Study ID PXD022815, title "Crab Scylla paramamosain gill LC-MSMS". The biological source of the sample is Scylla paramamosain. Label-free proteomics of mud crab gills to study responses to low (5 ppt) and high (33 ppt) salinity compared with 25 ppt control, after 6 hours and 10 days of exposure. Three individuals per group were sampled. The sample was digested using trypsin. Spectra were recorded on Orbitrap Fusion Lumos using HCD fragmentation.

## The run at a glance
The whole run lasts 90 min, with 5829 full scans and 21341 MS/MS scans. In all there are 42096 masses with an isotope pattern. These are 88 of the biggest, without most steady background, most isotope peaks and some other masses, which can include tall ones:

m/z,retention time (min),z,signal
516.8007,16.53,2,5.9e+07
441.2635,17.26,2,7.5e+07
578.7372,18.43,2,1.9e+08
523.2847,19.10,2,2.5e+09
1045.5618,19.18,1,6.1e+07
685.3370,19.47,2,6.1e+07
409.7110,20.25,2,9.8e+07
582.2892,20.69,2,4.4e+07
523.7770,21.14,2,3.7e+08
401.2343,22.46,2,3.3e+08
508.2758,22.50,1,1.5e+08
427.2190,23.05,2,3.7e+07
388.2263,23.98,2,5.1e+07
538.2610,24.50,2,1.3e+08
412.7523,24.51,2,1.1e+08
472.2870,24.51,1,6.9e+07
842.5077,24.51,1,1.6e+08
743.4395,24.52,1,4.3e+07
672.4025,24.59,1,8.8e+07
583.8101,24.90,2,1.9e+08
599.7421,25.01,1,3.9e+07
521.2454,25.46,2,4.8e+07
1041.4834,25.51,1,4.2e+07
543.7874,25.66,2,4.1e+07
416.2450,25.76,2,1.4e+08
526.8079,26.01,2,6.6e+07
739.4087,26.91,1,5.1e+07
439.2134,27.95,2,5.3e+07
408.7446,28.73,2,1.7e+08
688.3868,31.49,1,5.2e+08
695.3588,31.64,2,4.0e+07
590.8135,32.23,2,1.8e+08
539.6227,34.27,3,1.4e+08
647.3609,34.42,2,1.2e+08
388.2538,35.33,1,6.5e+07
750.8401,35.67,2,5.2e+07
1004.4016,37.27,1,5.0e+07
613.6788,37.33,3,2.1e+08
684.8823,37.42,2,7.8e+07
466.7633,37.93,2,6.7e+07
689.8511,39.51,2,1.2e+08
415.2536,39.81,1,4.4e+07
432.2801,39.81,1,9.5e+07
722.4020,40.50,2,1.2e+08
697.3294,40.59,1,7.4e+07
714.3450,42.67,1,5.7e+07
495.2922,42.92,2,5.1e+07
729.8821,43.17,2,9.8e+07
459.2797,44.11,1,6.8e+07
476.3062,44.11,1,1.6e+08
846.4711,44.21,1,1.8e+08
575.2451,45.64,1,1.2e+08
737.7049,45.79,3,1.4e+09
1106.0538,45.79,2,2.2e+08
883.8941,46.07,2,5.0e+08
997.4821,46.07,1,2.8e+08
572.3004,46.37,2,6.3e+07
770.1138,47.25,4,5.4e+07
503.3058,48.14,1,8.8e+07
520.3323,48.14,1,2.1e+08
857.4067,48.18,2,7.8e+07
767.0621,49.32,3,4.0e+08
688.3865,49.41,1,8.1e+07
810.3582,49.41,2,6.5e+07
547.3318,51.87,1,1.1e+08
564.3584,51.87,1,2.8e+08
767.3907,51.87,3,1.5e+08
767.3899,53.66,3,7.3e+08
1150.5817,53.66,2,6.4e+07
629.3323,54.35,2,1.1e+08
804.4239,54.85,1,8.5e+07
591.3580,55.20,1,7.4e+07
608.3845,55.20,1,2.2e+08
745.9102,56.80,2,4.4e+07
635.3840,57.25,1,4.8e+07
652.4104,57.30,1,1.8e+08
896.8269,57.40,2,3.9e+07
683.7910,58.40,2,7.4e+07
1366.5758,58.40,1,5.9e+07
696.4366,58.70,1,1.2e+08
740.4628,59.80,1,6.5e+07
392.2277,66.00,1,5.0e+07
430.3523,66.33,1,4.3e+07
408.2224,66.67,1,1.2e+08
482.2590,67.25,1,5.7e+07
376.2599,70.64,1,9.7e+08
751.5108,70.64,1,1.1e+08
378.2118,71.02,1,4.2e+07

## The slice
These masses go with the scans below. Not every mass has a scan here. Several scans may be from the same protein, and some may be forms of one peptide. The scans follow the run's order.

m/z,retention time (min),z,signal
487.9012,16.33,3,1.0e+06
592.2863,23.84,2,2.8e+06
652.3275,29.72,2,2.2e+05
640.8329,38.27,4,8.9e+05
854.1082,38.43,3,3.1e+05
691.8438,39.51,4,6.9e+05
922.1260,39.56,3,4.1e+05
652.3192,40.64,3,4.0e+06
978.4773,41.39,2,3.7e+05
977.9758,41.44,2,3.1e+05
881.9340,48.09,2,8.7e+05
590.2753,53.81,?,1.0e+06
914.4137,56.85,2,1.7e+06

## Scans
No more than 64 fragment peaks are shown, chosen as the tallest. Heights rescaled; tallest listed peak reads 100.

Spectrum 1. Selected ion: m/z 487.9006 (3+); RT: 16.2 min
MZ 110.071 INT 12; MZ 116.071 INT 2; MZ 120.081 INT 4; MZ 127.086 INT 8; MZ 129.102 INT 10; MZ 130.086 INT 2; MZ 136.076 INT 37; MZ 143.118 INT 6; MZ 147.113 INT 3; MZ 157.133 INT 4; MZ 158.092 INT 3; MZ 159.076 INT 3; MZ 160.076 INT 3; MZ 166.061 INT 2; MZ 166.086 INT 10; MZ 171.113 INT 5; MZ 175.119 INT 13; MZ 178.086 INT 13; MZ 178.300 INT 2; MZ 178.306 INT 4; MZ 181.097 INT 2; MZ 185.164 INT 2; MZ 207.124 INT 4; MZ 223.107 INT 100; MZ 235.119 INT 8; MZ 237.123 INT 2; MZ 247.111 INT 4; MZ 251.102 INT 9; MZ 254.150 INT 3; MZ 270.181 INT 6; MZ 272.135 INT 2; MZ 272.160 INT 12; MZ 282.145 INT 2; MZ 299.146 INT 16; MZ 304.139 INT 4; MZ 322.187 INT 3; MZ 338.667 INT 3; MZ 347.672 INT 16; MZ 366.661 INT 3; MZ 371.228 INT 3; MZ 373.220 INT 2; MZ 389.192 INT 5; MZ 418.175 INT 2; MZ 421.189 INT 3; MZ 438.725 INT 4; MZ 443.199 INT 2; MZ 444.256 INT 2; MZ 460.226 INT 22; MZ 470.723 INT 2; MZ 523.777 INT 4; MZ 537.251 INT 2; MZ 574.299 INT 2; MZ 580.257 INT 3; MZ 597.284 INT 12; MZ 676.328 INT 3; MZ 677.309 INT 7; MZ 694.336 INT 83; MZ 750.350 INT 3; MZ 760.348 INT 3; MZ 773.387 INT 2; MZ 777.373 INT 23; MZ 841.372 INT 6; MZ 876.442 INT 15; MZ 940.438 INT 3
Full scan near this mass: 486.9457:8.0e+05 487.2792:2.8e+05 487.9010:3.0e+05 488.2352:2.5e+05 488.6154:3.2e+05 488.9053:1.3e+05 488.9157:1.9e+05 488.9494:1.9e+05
Suggested sequence: SYTGIVM(+15.99)PHGNNR, near certain
Annotated peaks: imm. H (110.071), imm. Y (136.076), internal GI-CO (143.118), y1-NH3 (158.092), internal TG (159.076), internal GI (171.113), y1 (175.119), internal PH-CO (207.124), a2 (223.107), internal PH (235.119), internal VM(+15.99) (247.111), b2 (251.102), internal TGI-H2O (254.150), internal GIV (270.181), y2-NH3 (272.135), internal TGI (272.160), y5²⁺ (299.146), y6²⁺ (347.672), internal TGIV (371.228), y7-CH4SO²⁺ (389.192), y7²⁺ (421.189), y8-CH4SO²⁺ (438.725), y4-NH3 (443.199), y4 (460.226), y8²⁺ (470.723), y5-NH3 (580.257), y5 (597.284), y6-NH3 (677.309), y6 (694.336), b7-H2O (750.350), y7-CH4SO (777.373), y7 (841.372), y8-CH4SO (876.442), y8 (940.438)

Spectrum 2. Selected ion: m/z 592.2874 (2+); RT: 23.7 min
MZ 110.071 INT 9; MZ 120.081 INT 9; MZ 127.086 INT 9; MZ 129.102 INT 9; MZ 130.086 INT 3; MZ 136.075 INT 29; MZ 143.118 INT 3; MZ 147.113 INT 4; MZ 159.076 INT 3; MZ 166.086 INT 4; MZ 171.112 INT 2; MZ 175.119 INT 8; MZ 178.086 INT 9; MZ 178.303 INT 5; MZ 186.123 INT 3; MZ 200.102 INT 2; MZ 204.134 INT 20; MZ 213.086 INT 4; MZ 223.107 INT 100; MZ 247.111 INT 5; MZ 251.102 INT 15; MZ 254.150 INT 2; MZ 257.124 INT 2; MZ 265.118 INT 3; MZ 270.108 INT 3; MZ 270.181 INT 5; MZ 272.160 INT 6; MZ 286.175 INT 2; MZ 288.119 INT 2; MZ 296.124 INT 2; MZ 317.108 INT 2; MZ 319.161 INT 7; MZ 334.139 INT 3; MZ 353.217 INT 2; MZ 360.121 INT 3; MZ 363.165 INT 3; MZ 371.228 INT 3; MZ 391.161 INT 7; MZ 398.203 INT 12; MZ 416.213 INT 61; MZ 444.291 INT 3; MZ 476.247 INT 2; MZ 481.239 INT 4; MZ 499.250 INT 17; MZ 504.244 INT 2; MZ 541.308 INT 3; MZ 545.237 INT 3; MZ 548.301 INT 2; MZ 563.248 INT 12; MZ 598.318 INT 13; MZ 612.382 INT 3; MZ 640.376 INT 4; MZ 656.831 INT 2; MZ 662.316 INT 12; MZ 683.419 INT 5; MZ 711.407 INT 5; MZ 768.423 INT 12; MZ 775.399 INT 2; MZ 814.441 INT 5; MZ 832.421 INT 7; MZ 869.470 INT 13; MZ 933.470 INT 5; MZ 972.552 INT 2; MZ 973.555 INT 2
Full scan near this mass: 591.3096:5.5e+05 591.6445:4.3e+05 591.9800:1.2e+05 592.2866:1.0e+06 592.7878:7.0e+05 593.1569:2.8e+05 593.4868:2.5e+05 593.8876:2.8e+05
Suggested sequence: SYTGIVM(+15.99)PDGK, near certain
Annotated peaks: y1-H2O (129.102), y1-NH3 (130.086), imm. Y (136.075), internal GI-CO (143.118), y1 (147.113), internal TG (159.076), internal GI (171.112), y2-H2O (186.123), y2 (204.134), internal PD (213.086), a2 (223.107), internal VM(+15.99) (247.111), b2 (251.102), internal TGI-H2O (254.150), internal YT (265.118), internal PDG (270.108), internal GIV (270.181), internal TGI (272.160), y3 (319.161), b3-H2O (334.139), internal M(+15.99)PD (360.121), internal TGIV (371.228), b4-H2O (391.161), y4-H2O (398.203), y4 (416.213), y5-CH4SO (499.250), b5-H2O (504.244), y5-H2O (545.237), y5 (563.248), y6-CH4SO (598.318), y6 (662.316), y7-CH4SO (711.407), y8-CH4SO (768.423), y7 (775.399), y8 (832.421), y9-CH4SO (869.470), y9 (933.470)

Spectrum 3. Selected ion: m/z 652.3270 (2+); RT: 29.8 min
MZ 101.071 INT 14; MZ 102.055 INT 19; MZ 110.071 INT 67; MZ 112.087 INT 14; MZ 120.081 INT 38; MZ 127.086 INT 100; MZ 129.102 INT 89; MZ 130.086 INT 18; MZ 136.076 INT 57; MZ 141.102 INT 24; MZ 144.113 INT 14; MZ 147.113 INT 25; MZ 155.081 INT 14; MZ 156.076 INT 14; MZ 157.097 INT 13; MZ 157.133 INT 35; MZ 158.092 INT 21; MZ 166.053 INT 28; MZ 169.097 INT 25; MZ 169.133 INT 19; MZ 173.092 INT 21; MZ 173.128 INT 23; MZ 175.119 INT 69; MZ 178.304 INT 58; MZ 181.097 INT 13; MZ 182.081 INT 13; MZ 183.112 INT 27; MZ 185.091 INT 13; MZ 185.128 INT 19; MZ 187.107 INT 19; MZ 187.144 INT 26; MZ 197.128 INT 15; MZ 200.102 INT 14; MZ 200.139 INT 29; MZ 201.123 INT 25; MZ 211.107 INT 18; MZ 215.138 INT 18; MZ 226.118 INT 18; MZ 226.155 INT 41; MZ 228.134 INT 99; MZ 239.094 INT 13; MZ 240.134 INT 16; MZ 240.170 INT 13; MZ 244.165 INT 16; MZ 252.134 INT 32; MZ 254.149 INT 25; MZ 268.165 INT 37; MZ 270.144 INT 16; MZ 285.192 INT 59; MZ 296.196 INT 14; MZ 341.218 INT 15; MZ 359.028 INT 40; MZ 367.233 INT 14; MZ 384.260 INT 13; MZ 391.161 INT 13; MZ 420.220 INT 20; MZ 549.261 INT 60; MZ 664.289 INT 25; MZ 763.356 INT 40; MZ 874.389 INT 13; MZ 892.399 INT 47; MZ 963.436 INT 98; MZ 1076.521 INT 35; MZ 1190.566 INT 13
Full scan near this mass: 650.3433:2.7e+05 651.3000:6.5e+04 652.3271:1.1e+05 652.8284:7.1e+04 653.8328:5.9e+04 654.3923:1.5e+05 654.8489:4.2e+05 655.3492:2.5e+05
Suggested sequence: INIAEVDESTGR, near certain
Annotated peaks: imm. E (102.055), imm. R-NH3 (112.087), y1-NH3 (158.092), y1 (175.119), a2 (200.139), b2-NH3 (211.107), b2 (228.134), b3 (341.218), y4 (420.220), y5 (549.261), y6 (664.289), y7 (763.356), y8-H2O (874.389), y8 (892.399), y9 (963.436), y10 (1076.521), y11 (1190.566)

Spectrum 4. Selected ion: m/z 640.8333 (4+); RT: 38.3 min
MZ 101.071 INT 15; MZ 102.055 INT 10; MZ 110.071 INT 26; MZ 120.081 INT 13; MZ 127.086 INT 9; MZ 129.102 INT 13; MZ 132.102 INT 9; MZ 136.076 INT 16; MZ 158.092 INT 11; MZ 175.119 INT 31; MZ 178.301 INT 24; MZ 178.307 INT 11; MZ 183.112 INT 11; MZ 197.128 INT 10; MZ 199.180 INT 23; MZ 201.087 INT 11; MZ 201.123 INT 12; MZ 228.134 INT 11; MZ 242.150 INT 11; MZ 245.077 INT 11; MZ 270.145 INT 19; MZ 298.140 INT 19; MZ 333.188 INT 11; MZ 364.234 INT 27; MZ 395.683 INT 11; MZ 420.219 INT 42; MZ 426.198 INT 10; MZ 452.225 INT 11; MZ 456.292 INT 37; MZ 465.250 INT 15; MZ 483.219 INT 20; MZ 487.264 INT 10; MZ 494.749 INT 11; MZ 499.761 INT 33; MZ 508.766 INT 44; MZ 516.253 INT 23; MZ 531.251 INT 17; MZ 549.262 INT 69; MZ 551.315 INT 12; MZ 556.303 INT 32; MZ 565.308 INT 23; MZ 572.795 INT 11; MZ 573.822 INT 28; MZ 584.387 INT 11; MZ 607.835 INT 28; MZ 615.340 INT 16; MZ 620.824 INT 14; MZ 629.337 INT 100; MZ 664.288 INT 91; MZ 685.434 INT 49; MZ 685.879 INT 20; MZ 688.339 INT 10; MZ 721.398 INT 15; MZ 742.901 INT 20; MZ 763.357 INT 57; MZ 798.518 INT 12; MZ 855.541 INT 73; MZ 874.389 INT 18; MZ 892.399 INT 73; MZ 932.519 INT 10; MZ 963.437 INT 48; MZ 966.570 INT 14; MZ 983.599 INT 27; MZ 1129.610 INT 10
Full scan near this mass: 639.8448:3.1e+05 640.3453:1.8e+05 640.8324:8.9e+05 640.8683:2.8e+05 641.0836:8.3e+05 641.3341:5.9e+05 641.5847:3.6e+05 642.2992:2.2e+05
Relative to scan 3, this peptide measures about 1256.66 Da heavier. Shared peaks include that scan's y1, y4, y5, y6, y7, y8 and y9.
Suggested sequence: IIHAK(+43.01)DHASIQINIAEVDESTGR, very likely
Annotated peaks: imm. Q (101.071), imm. E (102.055), imm. H (110.071), y1-NH3 (158.092), y1 (175.119), internal SI-H2O (183.112), a2 (199.180), internal AE (201.087), internal SI (201.123), internal IN (228.134), internal IQ (242.150), internal DE (245.077), y3 (333.188), b3 (364.234), y4 (420.219), b8²⁺ (465.250), b9-H2O²⁺ (499.761), b9²⁺ (508.766), y5-H2O (531.251), y5 (549.262), b10-H2O²⁺ (556.303), b10²⁺ (565.308), b11-NH3²⁺ (620.824), b11²⁺ (629.337), y6 (664.288), b12²⁺ (685.879), b6 (721.398), b13²⁺ (742.901), y7 (763.357), y8-H2O (874.389), y8 (892.399), y9 (963.437), b10 (1129.610)

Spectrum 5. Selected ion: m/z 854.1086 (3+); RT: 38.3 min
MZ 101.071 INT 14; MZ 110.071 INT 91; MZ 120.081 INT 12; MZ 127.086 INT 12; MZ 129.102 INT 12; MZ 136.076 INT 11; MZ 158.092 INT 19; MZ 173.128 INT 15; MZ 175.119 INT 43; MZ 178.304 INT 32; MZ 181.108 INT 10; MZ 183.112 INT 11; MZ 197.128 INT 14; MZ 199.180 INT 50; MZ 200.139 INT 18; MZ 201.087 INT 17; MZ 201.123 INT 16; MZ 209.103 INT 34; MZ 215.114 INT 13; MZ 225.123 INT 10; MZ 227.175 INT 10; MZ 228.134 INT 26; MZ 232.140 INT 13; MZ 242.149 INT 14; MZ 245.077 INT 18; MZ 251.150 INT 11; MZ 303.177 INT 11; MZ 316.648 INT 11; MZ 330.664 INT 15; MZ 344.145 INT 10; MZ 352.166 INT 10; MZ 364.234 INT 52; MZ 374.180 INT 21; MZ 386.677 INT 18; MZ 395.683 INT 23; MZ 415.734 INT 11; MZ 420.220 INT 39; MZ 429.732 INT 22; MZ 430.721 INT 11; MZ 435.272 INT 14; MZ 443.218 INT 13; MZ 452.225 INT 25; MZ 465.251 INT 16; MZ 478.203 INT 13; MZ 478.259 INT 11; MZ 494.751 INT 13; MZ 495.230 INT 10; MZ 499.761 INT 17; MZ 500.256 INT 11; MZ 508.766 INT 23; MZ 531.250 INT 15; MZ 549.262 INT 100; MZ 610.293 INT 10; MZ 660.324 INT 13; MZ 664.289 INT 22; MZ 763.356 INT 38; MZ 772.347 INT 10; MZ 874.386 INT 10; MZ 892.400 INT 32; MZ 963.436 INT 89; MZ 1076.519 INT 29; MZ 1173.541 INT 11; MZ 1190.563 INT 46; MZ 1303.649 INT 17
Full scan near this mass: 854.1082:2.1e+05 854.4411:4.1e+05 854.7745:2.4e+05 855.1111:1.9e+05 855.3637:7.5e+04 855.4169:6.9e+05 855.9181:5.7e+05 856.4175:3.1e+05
Same neutral mass as scan 4, in a different charge state and at about the same time. Shared peaks include that scan's b9²⁺, y1, y4, y5, y6, y7, y8 and y9.
Suggested sequence: IIHAK(+43.01)DHASIQINIAEVDESTGR, very likely
Annotated peaks: imm. Q (101.071), imm. H (110.071), y1-NH3 (158.092), internal SI-CO (173.128), y1 (175.119), internal HA-CO (181.108), internal SI-H2O (183.112), a2 (199.180), internal IN-CO (200.139), internal AE (201.087), internal SI (201.123), internal HA (209.103), y2-NH3 (215.114), b2 (227.175), internal IN (228.134), y2 (232.140), internal IQ (242.149), internal DE (245.077), internal IH (251.150), internal EVD (344.145), b3 (364.234), y4 (420.220), b7²⁺ (429.732), b4 (435.272), b8²⁺ (465.251), internal HAK(+43.01)D (495.230), b9-H2O²⁺ (499.761), b9-NH3²⁺ (500.256), b9²⁺ (508.766), y5-H2O (531.250), y5 (549.262), y6 (664.289), y7 (763.356), y8-H2O (874.386), y8 (892.400), y9 (963.436), y10 (1076.519), y11-NH3 (1173.541), y11 (1190.563), y12 (1303.649)

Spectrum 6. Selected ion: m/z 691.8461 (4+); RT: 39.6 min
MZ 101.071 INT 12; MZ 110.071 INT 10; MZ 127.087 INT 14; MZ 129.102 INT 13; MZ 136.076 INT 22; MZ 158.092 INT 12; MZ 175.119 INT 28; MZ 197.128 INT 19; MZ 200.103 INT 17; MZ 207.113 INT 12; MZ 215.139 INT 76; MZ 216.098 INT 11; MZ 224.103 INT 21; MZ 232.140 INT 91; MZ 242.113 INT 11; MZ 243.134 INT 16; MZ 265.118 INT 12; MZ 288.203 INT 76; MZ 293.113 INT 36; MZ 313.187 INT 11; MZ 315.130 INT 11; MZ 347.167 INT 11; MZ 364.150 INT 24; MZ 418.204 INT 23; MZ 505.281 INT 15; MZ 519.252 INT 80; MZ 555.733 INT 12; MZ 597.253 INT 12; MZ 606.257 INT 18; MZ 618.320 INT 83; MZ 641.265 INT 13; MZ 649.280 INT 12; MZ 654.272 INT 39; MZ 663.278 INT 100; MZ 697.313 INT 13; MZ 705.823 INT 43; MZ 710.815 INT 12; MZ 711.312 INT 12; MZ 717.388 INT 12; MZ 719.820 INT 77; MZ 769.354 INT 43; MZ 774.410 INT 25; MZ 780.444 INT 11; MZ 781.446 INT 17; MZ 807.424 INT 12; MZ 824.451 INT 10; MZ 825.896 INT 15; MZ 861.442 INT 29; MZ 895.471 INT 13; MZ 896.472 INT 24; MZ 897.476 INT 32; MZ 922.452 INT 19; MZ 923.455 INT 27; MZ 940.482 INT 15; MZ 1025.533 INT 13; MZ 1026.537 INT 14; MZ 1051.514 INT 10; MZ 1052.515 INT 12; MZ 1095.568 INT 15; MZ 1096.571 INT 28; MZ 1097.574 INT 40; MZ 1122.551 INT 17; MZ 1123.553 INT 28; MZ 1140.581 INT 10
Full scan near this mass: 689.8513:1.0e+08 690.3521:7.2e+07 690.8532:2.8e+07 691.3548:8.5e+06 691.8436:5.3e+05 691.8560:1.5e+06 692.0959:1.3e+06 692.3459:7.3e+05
Suggested sequence: NTQFTHDEHTNIVLVGPSGVVTADGR, near certain
Annotated peaks: imm. Q (101.071), imm. H (110.071), y1-NH3 (158.092), y1 (175.119), b2 (216.098), internal GPS-H2O (224.103), y2 (232.140), internal GPS (242.113), y3 (347.167), y4 (418.204), y5 (519.252), b9²⁺ (555.733), b10-H2O²⁺ (597.253), b10²⁺ (606.257), y6 (618.320), b11-H2O²⁺ (654.272), b11²⁺ (663.278), b12-H2O²⁺ (710.815), b12-H2O²⁺ 13C (711.312), y7 (717.388), b12²⁺ (719.820), b13²⁺ (769.354), y8 (774.410), b14²⁺ (825.896), y9 (861.442), y10-H2O (940.482), y12-H2O (1096.571), b21²⁺ (1123.553)

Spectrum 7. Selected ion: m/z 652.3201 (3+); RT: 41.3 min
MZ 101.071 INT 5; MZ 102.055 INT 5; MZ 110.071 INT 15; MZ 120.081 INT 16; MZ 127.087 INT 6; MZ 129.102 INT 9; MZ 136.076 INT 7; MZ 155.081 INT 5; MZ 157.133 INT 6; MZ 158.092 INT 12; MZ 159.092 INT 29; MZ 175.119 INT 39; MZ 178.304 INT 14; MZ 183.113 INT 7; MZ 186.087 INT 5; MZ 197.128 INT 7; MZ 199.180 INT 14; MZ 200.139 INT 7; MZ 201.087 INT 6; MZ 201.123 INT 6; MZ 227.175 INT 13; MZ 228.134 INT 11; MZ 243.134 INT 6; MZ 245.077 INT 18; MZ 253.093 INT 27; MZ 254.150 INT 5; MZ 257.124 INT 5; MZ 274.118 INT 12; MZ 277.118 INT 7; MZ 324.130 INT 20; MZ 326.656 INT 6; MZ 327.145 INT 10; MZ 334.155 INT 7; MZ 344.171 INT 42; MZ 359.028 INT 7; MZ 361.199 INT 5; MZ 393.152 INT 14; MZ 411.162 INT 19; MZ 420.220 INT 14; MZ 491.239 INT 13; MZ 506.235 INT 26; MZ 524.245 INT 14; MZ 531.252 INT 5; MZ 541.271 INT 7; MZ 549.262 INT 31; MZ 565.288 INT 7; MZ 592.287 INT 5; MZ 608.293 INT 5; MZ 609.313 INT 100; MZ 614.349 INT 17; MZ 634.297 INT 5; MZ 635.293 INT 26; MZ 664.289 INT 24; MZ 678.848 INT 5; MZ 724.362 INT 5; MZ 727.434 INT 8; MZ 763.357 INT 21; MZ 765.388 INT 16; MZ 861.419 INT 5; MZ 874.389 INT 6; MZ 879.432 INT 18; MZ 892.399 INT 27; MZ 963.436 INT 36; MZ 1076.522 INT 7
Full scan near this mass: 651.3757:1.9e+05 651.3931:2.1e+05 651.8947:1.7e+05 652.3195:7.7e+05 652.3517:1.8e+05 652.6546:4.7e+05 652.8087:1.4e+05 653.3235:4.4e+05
Relative to scan 3, the neutral mass is about 651.30 Da heavier. Recurring here: that scan's y1, y4, y5, y6, y7, y8, y9 and y10. Shifted by that mass: scan 3's b2 to 879.432 (b8 here).
Suggested sequence: DHASIQINIAEVDESTGR, near certain
Annotated peaks: imm. Q (101.071), imm. E (102.055), imm. H (110.071), y1-NH3 (158.092), y1 (175.119), internal SI-H2O (183.113), internal IN-CO (200.139), internal AE (201.087), internal SI (201.123), internal IN (228.134), internal DE (245.077), b2 (253.093), b3 (324.130), b6²⁺ (326.656), b4-H2O (393.152), b4 (411.162), y4 (420.220), b5-H2O (506.235), b5 (524.245), y5-H2O (531.252), y5 (549.262), b6-H2O (634.297), y6 (664.289), y7 (763.357), b7 (765.388), b8-H2O (861.419), y8-H2O (874.389), b8 (879.432), y8 (892.399), y9 (963.436), y10 (1076.522)

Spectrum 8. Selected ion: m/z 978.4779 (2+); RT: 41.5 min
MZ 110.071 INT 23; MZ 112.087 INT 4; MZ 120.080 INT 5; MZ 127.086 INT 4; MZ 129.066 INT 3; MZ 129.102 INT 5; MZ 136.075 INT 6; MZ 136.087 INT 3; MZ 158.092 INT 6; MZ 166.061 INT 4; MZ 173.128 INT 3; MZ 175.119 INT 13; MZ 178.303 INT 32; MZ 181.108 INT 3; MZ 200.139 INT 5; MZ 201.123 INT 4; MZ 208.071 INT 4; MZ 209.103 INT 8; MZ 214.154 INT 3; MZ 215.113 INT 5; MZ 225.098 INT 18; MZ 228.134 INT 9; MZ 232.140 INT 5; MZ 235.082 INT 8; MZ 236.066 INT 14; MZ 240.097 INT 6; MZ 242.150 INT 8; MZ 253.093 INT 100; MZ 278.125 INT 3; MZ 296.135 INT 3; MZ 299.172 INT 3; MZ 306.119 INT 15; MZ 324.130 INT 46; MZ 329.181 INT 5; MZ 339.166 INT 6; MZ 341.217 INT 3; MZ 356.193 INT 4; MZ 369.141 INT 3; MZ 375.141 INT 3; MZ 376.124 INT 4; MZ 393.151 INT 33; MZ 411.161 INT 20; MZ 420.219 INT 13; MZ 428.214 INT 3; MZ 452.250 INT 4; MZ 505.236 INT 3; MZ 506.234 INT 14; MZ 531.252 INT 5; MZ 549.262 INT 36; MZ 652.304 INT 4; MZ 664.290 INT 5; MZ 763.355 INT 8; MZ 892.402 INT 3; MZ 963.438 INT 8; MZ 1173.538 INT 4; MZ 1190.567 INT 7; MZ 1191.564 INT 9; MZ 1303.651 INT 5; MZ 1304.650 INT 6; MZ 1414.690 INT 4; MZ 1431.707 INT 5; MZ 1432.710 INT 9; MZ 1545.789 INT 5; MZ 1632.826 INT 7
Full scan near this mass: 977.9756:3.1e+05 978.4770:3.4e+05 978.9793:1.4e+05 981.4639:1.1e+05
Suggested sequence: DHASIQINIAEVDESTGR via the M+1 peak, near certain
Annotated peaks: imm. H (110.071), imm. R-NH3 (112.087), y1-NH3 (158.092), internal SI-CO (173.128), y1 (175.119), internal HA-CO (181.108), internal IN-CO (200.139), internal SI (201.123), internal HA (209.103), internal IQ-CO (214.154), y2-NH3 (215.113), a2 (225.098), internal IN (228.134), y2 (232.140), b2-H2O (235.082), internal IQ (242.150), b2 (253.093), a3 (296.135), internal NIA (299.172), b3-H2O (306.119), b3 (324.130), internal SIQ (329.181), internal INI (341.217), internal QIN (356.193), b4-H2O (393.151), b4 (411.161), y4 (420.219), internal NIAE (428.214), b5-H2O (506.234), y5-H2O (531.252), y5 (549.262), b6 (652.304), y6 (664.290), y7 (763.355), y8 (892.402), y9 (963.438), y11-NH3 (1173.538), y11 (1190.567), y11 13C (1191.564), y12 (1303.651), y12 13C (1304.650), y13-NH3 (1414.690), y13 (1431.707), y13 13C (1432.710)

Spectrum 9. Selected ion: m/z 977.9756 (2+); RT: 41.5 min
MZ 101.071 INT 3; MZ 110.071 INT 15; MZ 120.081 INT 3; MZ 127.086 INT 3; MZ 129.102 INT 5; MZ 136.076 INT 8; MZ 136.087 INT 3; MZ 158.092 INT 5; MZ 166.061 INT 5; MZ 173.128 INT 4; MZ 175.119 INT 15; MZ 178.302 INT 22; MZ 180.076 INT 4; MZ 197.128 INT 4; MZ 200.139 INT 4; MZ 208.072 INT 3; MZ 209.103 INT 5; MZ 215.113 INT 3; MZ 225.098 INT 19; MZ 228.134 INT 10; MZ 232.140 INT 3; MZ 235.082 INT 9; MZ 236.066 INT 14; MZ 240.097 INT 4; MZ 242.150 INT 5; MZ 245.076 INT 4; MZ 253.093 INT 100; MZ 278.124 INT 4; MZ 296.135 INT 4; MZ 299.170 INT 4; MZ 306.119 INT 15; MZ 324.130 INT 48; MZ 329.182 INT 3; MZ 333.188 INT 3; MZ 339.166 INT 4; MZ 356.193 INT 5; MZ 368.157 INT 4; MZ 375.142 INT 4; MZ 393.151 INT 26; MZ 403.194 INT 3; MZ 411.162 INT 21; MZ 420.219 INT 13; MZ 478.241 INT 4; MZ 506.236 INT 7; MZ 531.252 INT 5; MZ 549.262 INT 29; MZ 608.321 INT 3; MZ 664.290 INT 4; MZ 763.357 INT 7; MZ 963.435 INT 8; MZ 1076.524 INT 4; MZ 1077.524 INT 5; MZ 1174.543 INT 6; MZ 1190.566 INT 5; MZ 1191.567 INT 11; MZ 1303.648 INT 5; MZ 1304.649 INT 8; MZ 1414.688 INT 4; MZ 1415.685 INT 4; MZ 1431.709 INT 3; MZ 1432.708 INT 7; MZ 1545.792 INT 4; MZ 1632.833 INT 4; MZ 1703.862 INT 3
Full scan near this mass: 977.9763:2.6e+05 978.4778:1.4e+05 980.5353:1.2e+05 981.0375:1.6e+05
The same neutral mass as scan 7, at another charge and at about the same time. The peaks in common include scan 7's b4, y1, y4, y5, y6, y7, y9 and y10.
Suggested sequence: DHASIQINIAEVDESTGR, near certain
Annotated peaks: imm. Q (101.071), imm. H (110.071), y1-NH3 (158.092), y1 (175.119), internal IN-CO (200.139), internal HA (209.103), y2-NH3 (215.113), a2 (225.098), internal IN (228.134), y2 (232.140), b2-H2O (235.082), internal IQ (242.150), internal DE (245.076), b2 (253.093), a3 (296.135), internal NIA (299.170), b3-H2O (306.119), b3 (324.130), internal SIQ (329.182), y3 (333.188), internal QIN (356.193), b4-H2O (393.151), y4-NH3 (403.194), b4 (411.162), y4 (420.219), b5-H2O (506.236), y5-H2O (531.252), y5 (549.262), y6 (664.290), y7 (763.357), y9 (963.435), y10 (1076.524), y10 13C (1077.524), y11 (1190.566), y12 (1303.648), y12 13C (1304.649), y13-NH3 (1414.688), y13-NH3 13C (1415.685), y13 (1431.709)

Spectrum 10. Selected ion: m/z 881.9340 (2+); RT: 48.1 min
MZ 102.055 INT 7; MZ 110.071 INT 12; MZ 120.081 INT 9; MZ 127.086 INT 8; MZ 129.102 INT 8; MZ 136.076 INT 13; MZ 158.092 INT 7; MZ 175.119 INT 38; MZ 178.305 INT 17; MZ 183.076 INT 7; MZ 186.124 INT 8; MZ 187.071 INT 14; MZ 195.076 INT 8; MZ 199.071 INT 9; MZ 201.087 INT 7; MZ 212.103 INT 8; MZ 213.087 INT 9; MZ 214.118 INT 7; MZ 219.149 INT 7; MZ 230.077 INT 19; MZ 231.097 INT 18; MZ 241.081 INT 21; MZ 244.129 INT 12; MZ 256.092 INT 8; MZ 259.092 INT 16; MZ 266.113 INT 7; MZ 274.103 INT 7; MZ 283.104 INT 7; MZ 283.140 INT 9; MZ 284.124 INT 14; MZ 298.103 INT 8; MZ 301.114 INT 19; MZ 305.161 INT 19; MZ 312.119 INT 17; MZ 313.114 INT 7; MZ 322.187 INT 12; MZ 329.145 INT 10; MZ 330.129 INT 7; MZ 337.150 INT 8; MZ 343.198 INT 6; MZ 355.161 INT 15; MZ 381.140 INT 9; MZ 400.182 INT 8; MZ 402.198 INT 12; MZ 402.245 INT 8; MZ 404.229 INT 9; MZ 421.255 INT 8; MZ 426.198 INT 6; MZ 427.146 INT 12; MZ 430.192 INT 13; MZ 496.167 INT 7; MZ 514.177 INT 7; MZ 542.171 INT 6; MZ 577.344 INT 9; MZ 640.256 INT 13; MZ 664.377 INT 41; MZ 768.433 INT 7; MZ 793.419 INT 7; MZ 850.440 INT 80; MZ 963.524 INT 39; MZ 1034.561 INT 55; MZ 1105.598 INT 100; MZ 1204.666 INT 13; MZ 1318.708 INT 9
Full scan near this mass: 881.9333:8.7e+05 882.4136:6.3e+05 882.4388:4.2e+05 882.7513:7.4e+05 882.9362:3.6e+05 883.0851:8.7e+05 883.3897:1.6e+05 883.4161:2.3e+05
Suggested sequence: EEADNVAAIGESGVVFR, near certain
Annotated peaks: a1 (102.055), imm. F (120.081), y1-NH3 (158.092), y1 (175.119), internal EA-H2O (183.076), internal NV-CO (186.124), internal AD (187.071), internal EA (201.087), internal NV (214.118), internal DN (230.077), a2 (231.097), b2-H2O (241.081), internal SGV (244.129), internal GES-H2O (256.092), b2 (259.092), internal GES (274.103), internal ADN (301.114), y2-NH3 (305.161), b3-H2O (312.119), y2 (322.187), internal DNV (329.145), b3 (330.129), internal SGVV (343.198), internal ADNV (400.182), y3-NH3 (404.229), y3 (421.255), b4-H2O (427.146), b5-NH3 (542.171), y5 (577.344), b6-H2O (640.256), y6 (664.377), y7 (793.419), y8 (850.440), y9 (963.524), y10 (1034.561), y11 (1105.598), y12 (1204.666), y13 (1318.708)

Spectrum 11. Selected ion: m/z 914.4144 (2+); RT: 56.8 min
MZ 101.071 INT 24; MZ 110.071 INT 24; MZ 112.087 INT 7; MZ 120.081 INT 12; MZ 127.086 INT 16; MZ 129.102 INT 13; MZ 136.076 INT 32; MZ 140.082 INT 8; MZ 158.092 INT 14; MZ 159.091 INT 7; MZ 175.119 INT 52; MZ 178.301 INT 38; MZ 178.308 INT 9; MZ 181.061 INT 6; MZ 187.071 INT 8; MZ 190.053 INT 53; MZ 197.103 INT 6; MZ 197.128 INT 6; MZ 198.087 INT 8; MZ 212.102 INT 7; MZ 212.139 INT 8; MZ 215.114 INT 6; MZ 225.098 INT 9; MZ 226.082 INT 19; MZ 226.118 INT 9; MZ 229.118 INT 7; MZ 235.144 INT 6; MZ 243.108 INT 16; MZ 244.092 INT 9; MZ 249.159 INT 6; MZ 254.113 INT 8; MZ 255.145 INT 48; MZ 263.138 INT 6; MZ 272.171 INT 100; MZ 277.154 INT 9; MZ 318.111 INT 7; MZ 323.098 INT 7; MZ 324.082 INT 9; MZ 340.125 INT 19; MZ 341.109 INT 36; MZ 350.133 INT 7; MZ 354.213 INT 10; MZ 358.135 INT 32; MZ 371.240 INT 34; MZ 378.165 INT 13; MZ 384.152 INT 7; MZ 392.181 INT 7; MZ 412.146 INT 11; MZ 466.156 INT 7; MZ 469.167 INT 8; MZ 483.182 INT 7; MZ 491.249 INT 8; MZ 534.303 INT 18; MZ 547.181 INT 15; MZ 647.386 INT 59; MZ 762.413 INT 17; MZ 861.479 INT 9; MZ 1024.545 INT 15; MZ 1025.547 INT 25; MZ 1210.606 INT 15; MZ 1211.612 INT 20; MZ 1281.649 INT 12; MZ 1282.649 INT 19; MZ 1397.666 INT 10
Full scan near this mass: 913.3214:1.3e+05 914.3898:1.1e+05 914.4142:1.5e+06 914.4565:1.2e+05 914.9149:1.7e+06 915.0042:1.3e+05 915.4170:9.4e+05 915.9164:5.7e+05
Suggested sequence: (+42.01)-M(+15.99)QNDAGEYVDLYVPR, near certain
Annotated peaks: imm. Q (101.071), imm. R-NH3 (112.087), imm. Y (136.076), y1-NH3 (158.092), y1 (175.119), internal DA (187.071), b1 (190.053), internal VP (197.128), internal QN-CO (215.114), internal DL (229.118), internal YV-CO (235.144), internal QN (243.108), internal DAG (244.092), internal LY-CO (249.159), b2-CH4SO (254.113), y2-NH3 (255.145), internal YV (263.138), y2 (272.171), internal LY (277.154), b2 (318.111), internal GEY (350.133), y3-NH3 (354.213), internal QND (358.135), y3 (371.240), internal YVD (378.165), internal EYV (392.181), b4-CH4SO (483.182), internal YVDL (491.249), y4 (534.303), b4 (547.181), y5 (647.386), y6 (762.413), y7 (861.479), y8 (1024.545), y10 (1210.606), y10 13C (1211.612), y11 (1281.649)

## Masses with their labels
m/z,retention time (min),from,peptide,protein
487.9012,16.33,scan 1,SYTGIVM(+15.99)PHGNNR,a variant or close relative of Cuticle protein (A0AAW0U2L1)
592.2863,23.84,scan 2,SYTGIVM(+15.99)PDGK,Cuticle protein (A0AAW0U2L1)
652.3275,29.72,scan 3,INIAEVDESTGR,40S ribosomal protein S21 (A0AAW0TVK1)
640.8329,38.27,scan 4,IIHAK(+43.01)DHASIQINIAEVDESTGR,40S ribosomal protein S21 (A0AAW0TVK1)
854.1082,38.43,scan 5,IIHAK(+43.01)DHASIQINIAEVDESTGR,40S ribosomal protein S21 (A0AAW0TVK1)
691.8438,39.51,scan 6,NTQFTHDEHTNIVLVGPSGVVTADGR,Cuticle protein (A0AAW0U2L1)
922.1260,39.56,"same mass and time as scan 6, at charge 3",NTQFTHDEHTNIVLVGPSGVVTADGR,Cuticle protein (A0AAW0U2L1)
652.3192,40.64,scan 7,DHASIQINIAEVDESTGR,40S ribosomal protein S21 (A0AAW0TVK1)
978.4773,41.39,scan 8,DHASIQINIAEVDESTGR via the M+1 peak,40S ribosomal protein S21 (A0AAW0TVK1)
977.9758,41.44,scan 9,DHASIQINIAEVDESTGR,40S ribosomal protein S21 (A0AAW0TVK1)
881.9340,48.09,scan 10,EEADNVAAIGESGVVFR,Cuticle protein (A0AAW0U2L1)
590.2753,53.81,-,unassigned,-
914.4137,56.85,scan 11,(+42.01)-M(+15.99)QNDAGEYVDLYVPR,40S ribosomal protein S21 (A0AAW0TVK1)

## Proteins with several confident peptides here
- Scans 1, 2, 6 and 10: 4 peptides of Cuticle protein (O3P69_006751, A0AAW0U2L1) or of its close relatives.
- Scans 3, 4, 5, 7, 8, 9 and 11: 4 peptides of 40S ribosomal protein S21 (O3P69_017252, A0AAW0TVK1). These scans cover residues 1-15 and 23-45 of its 83 residues.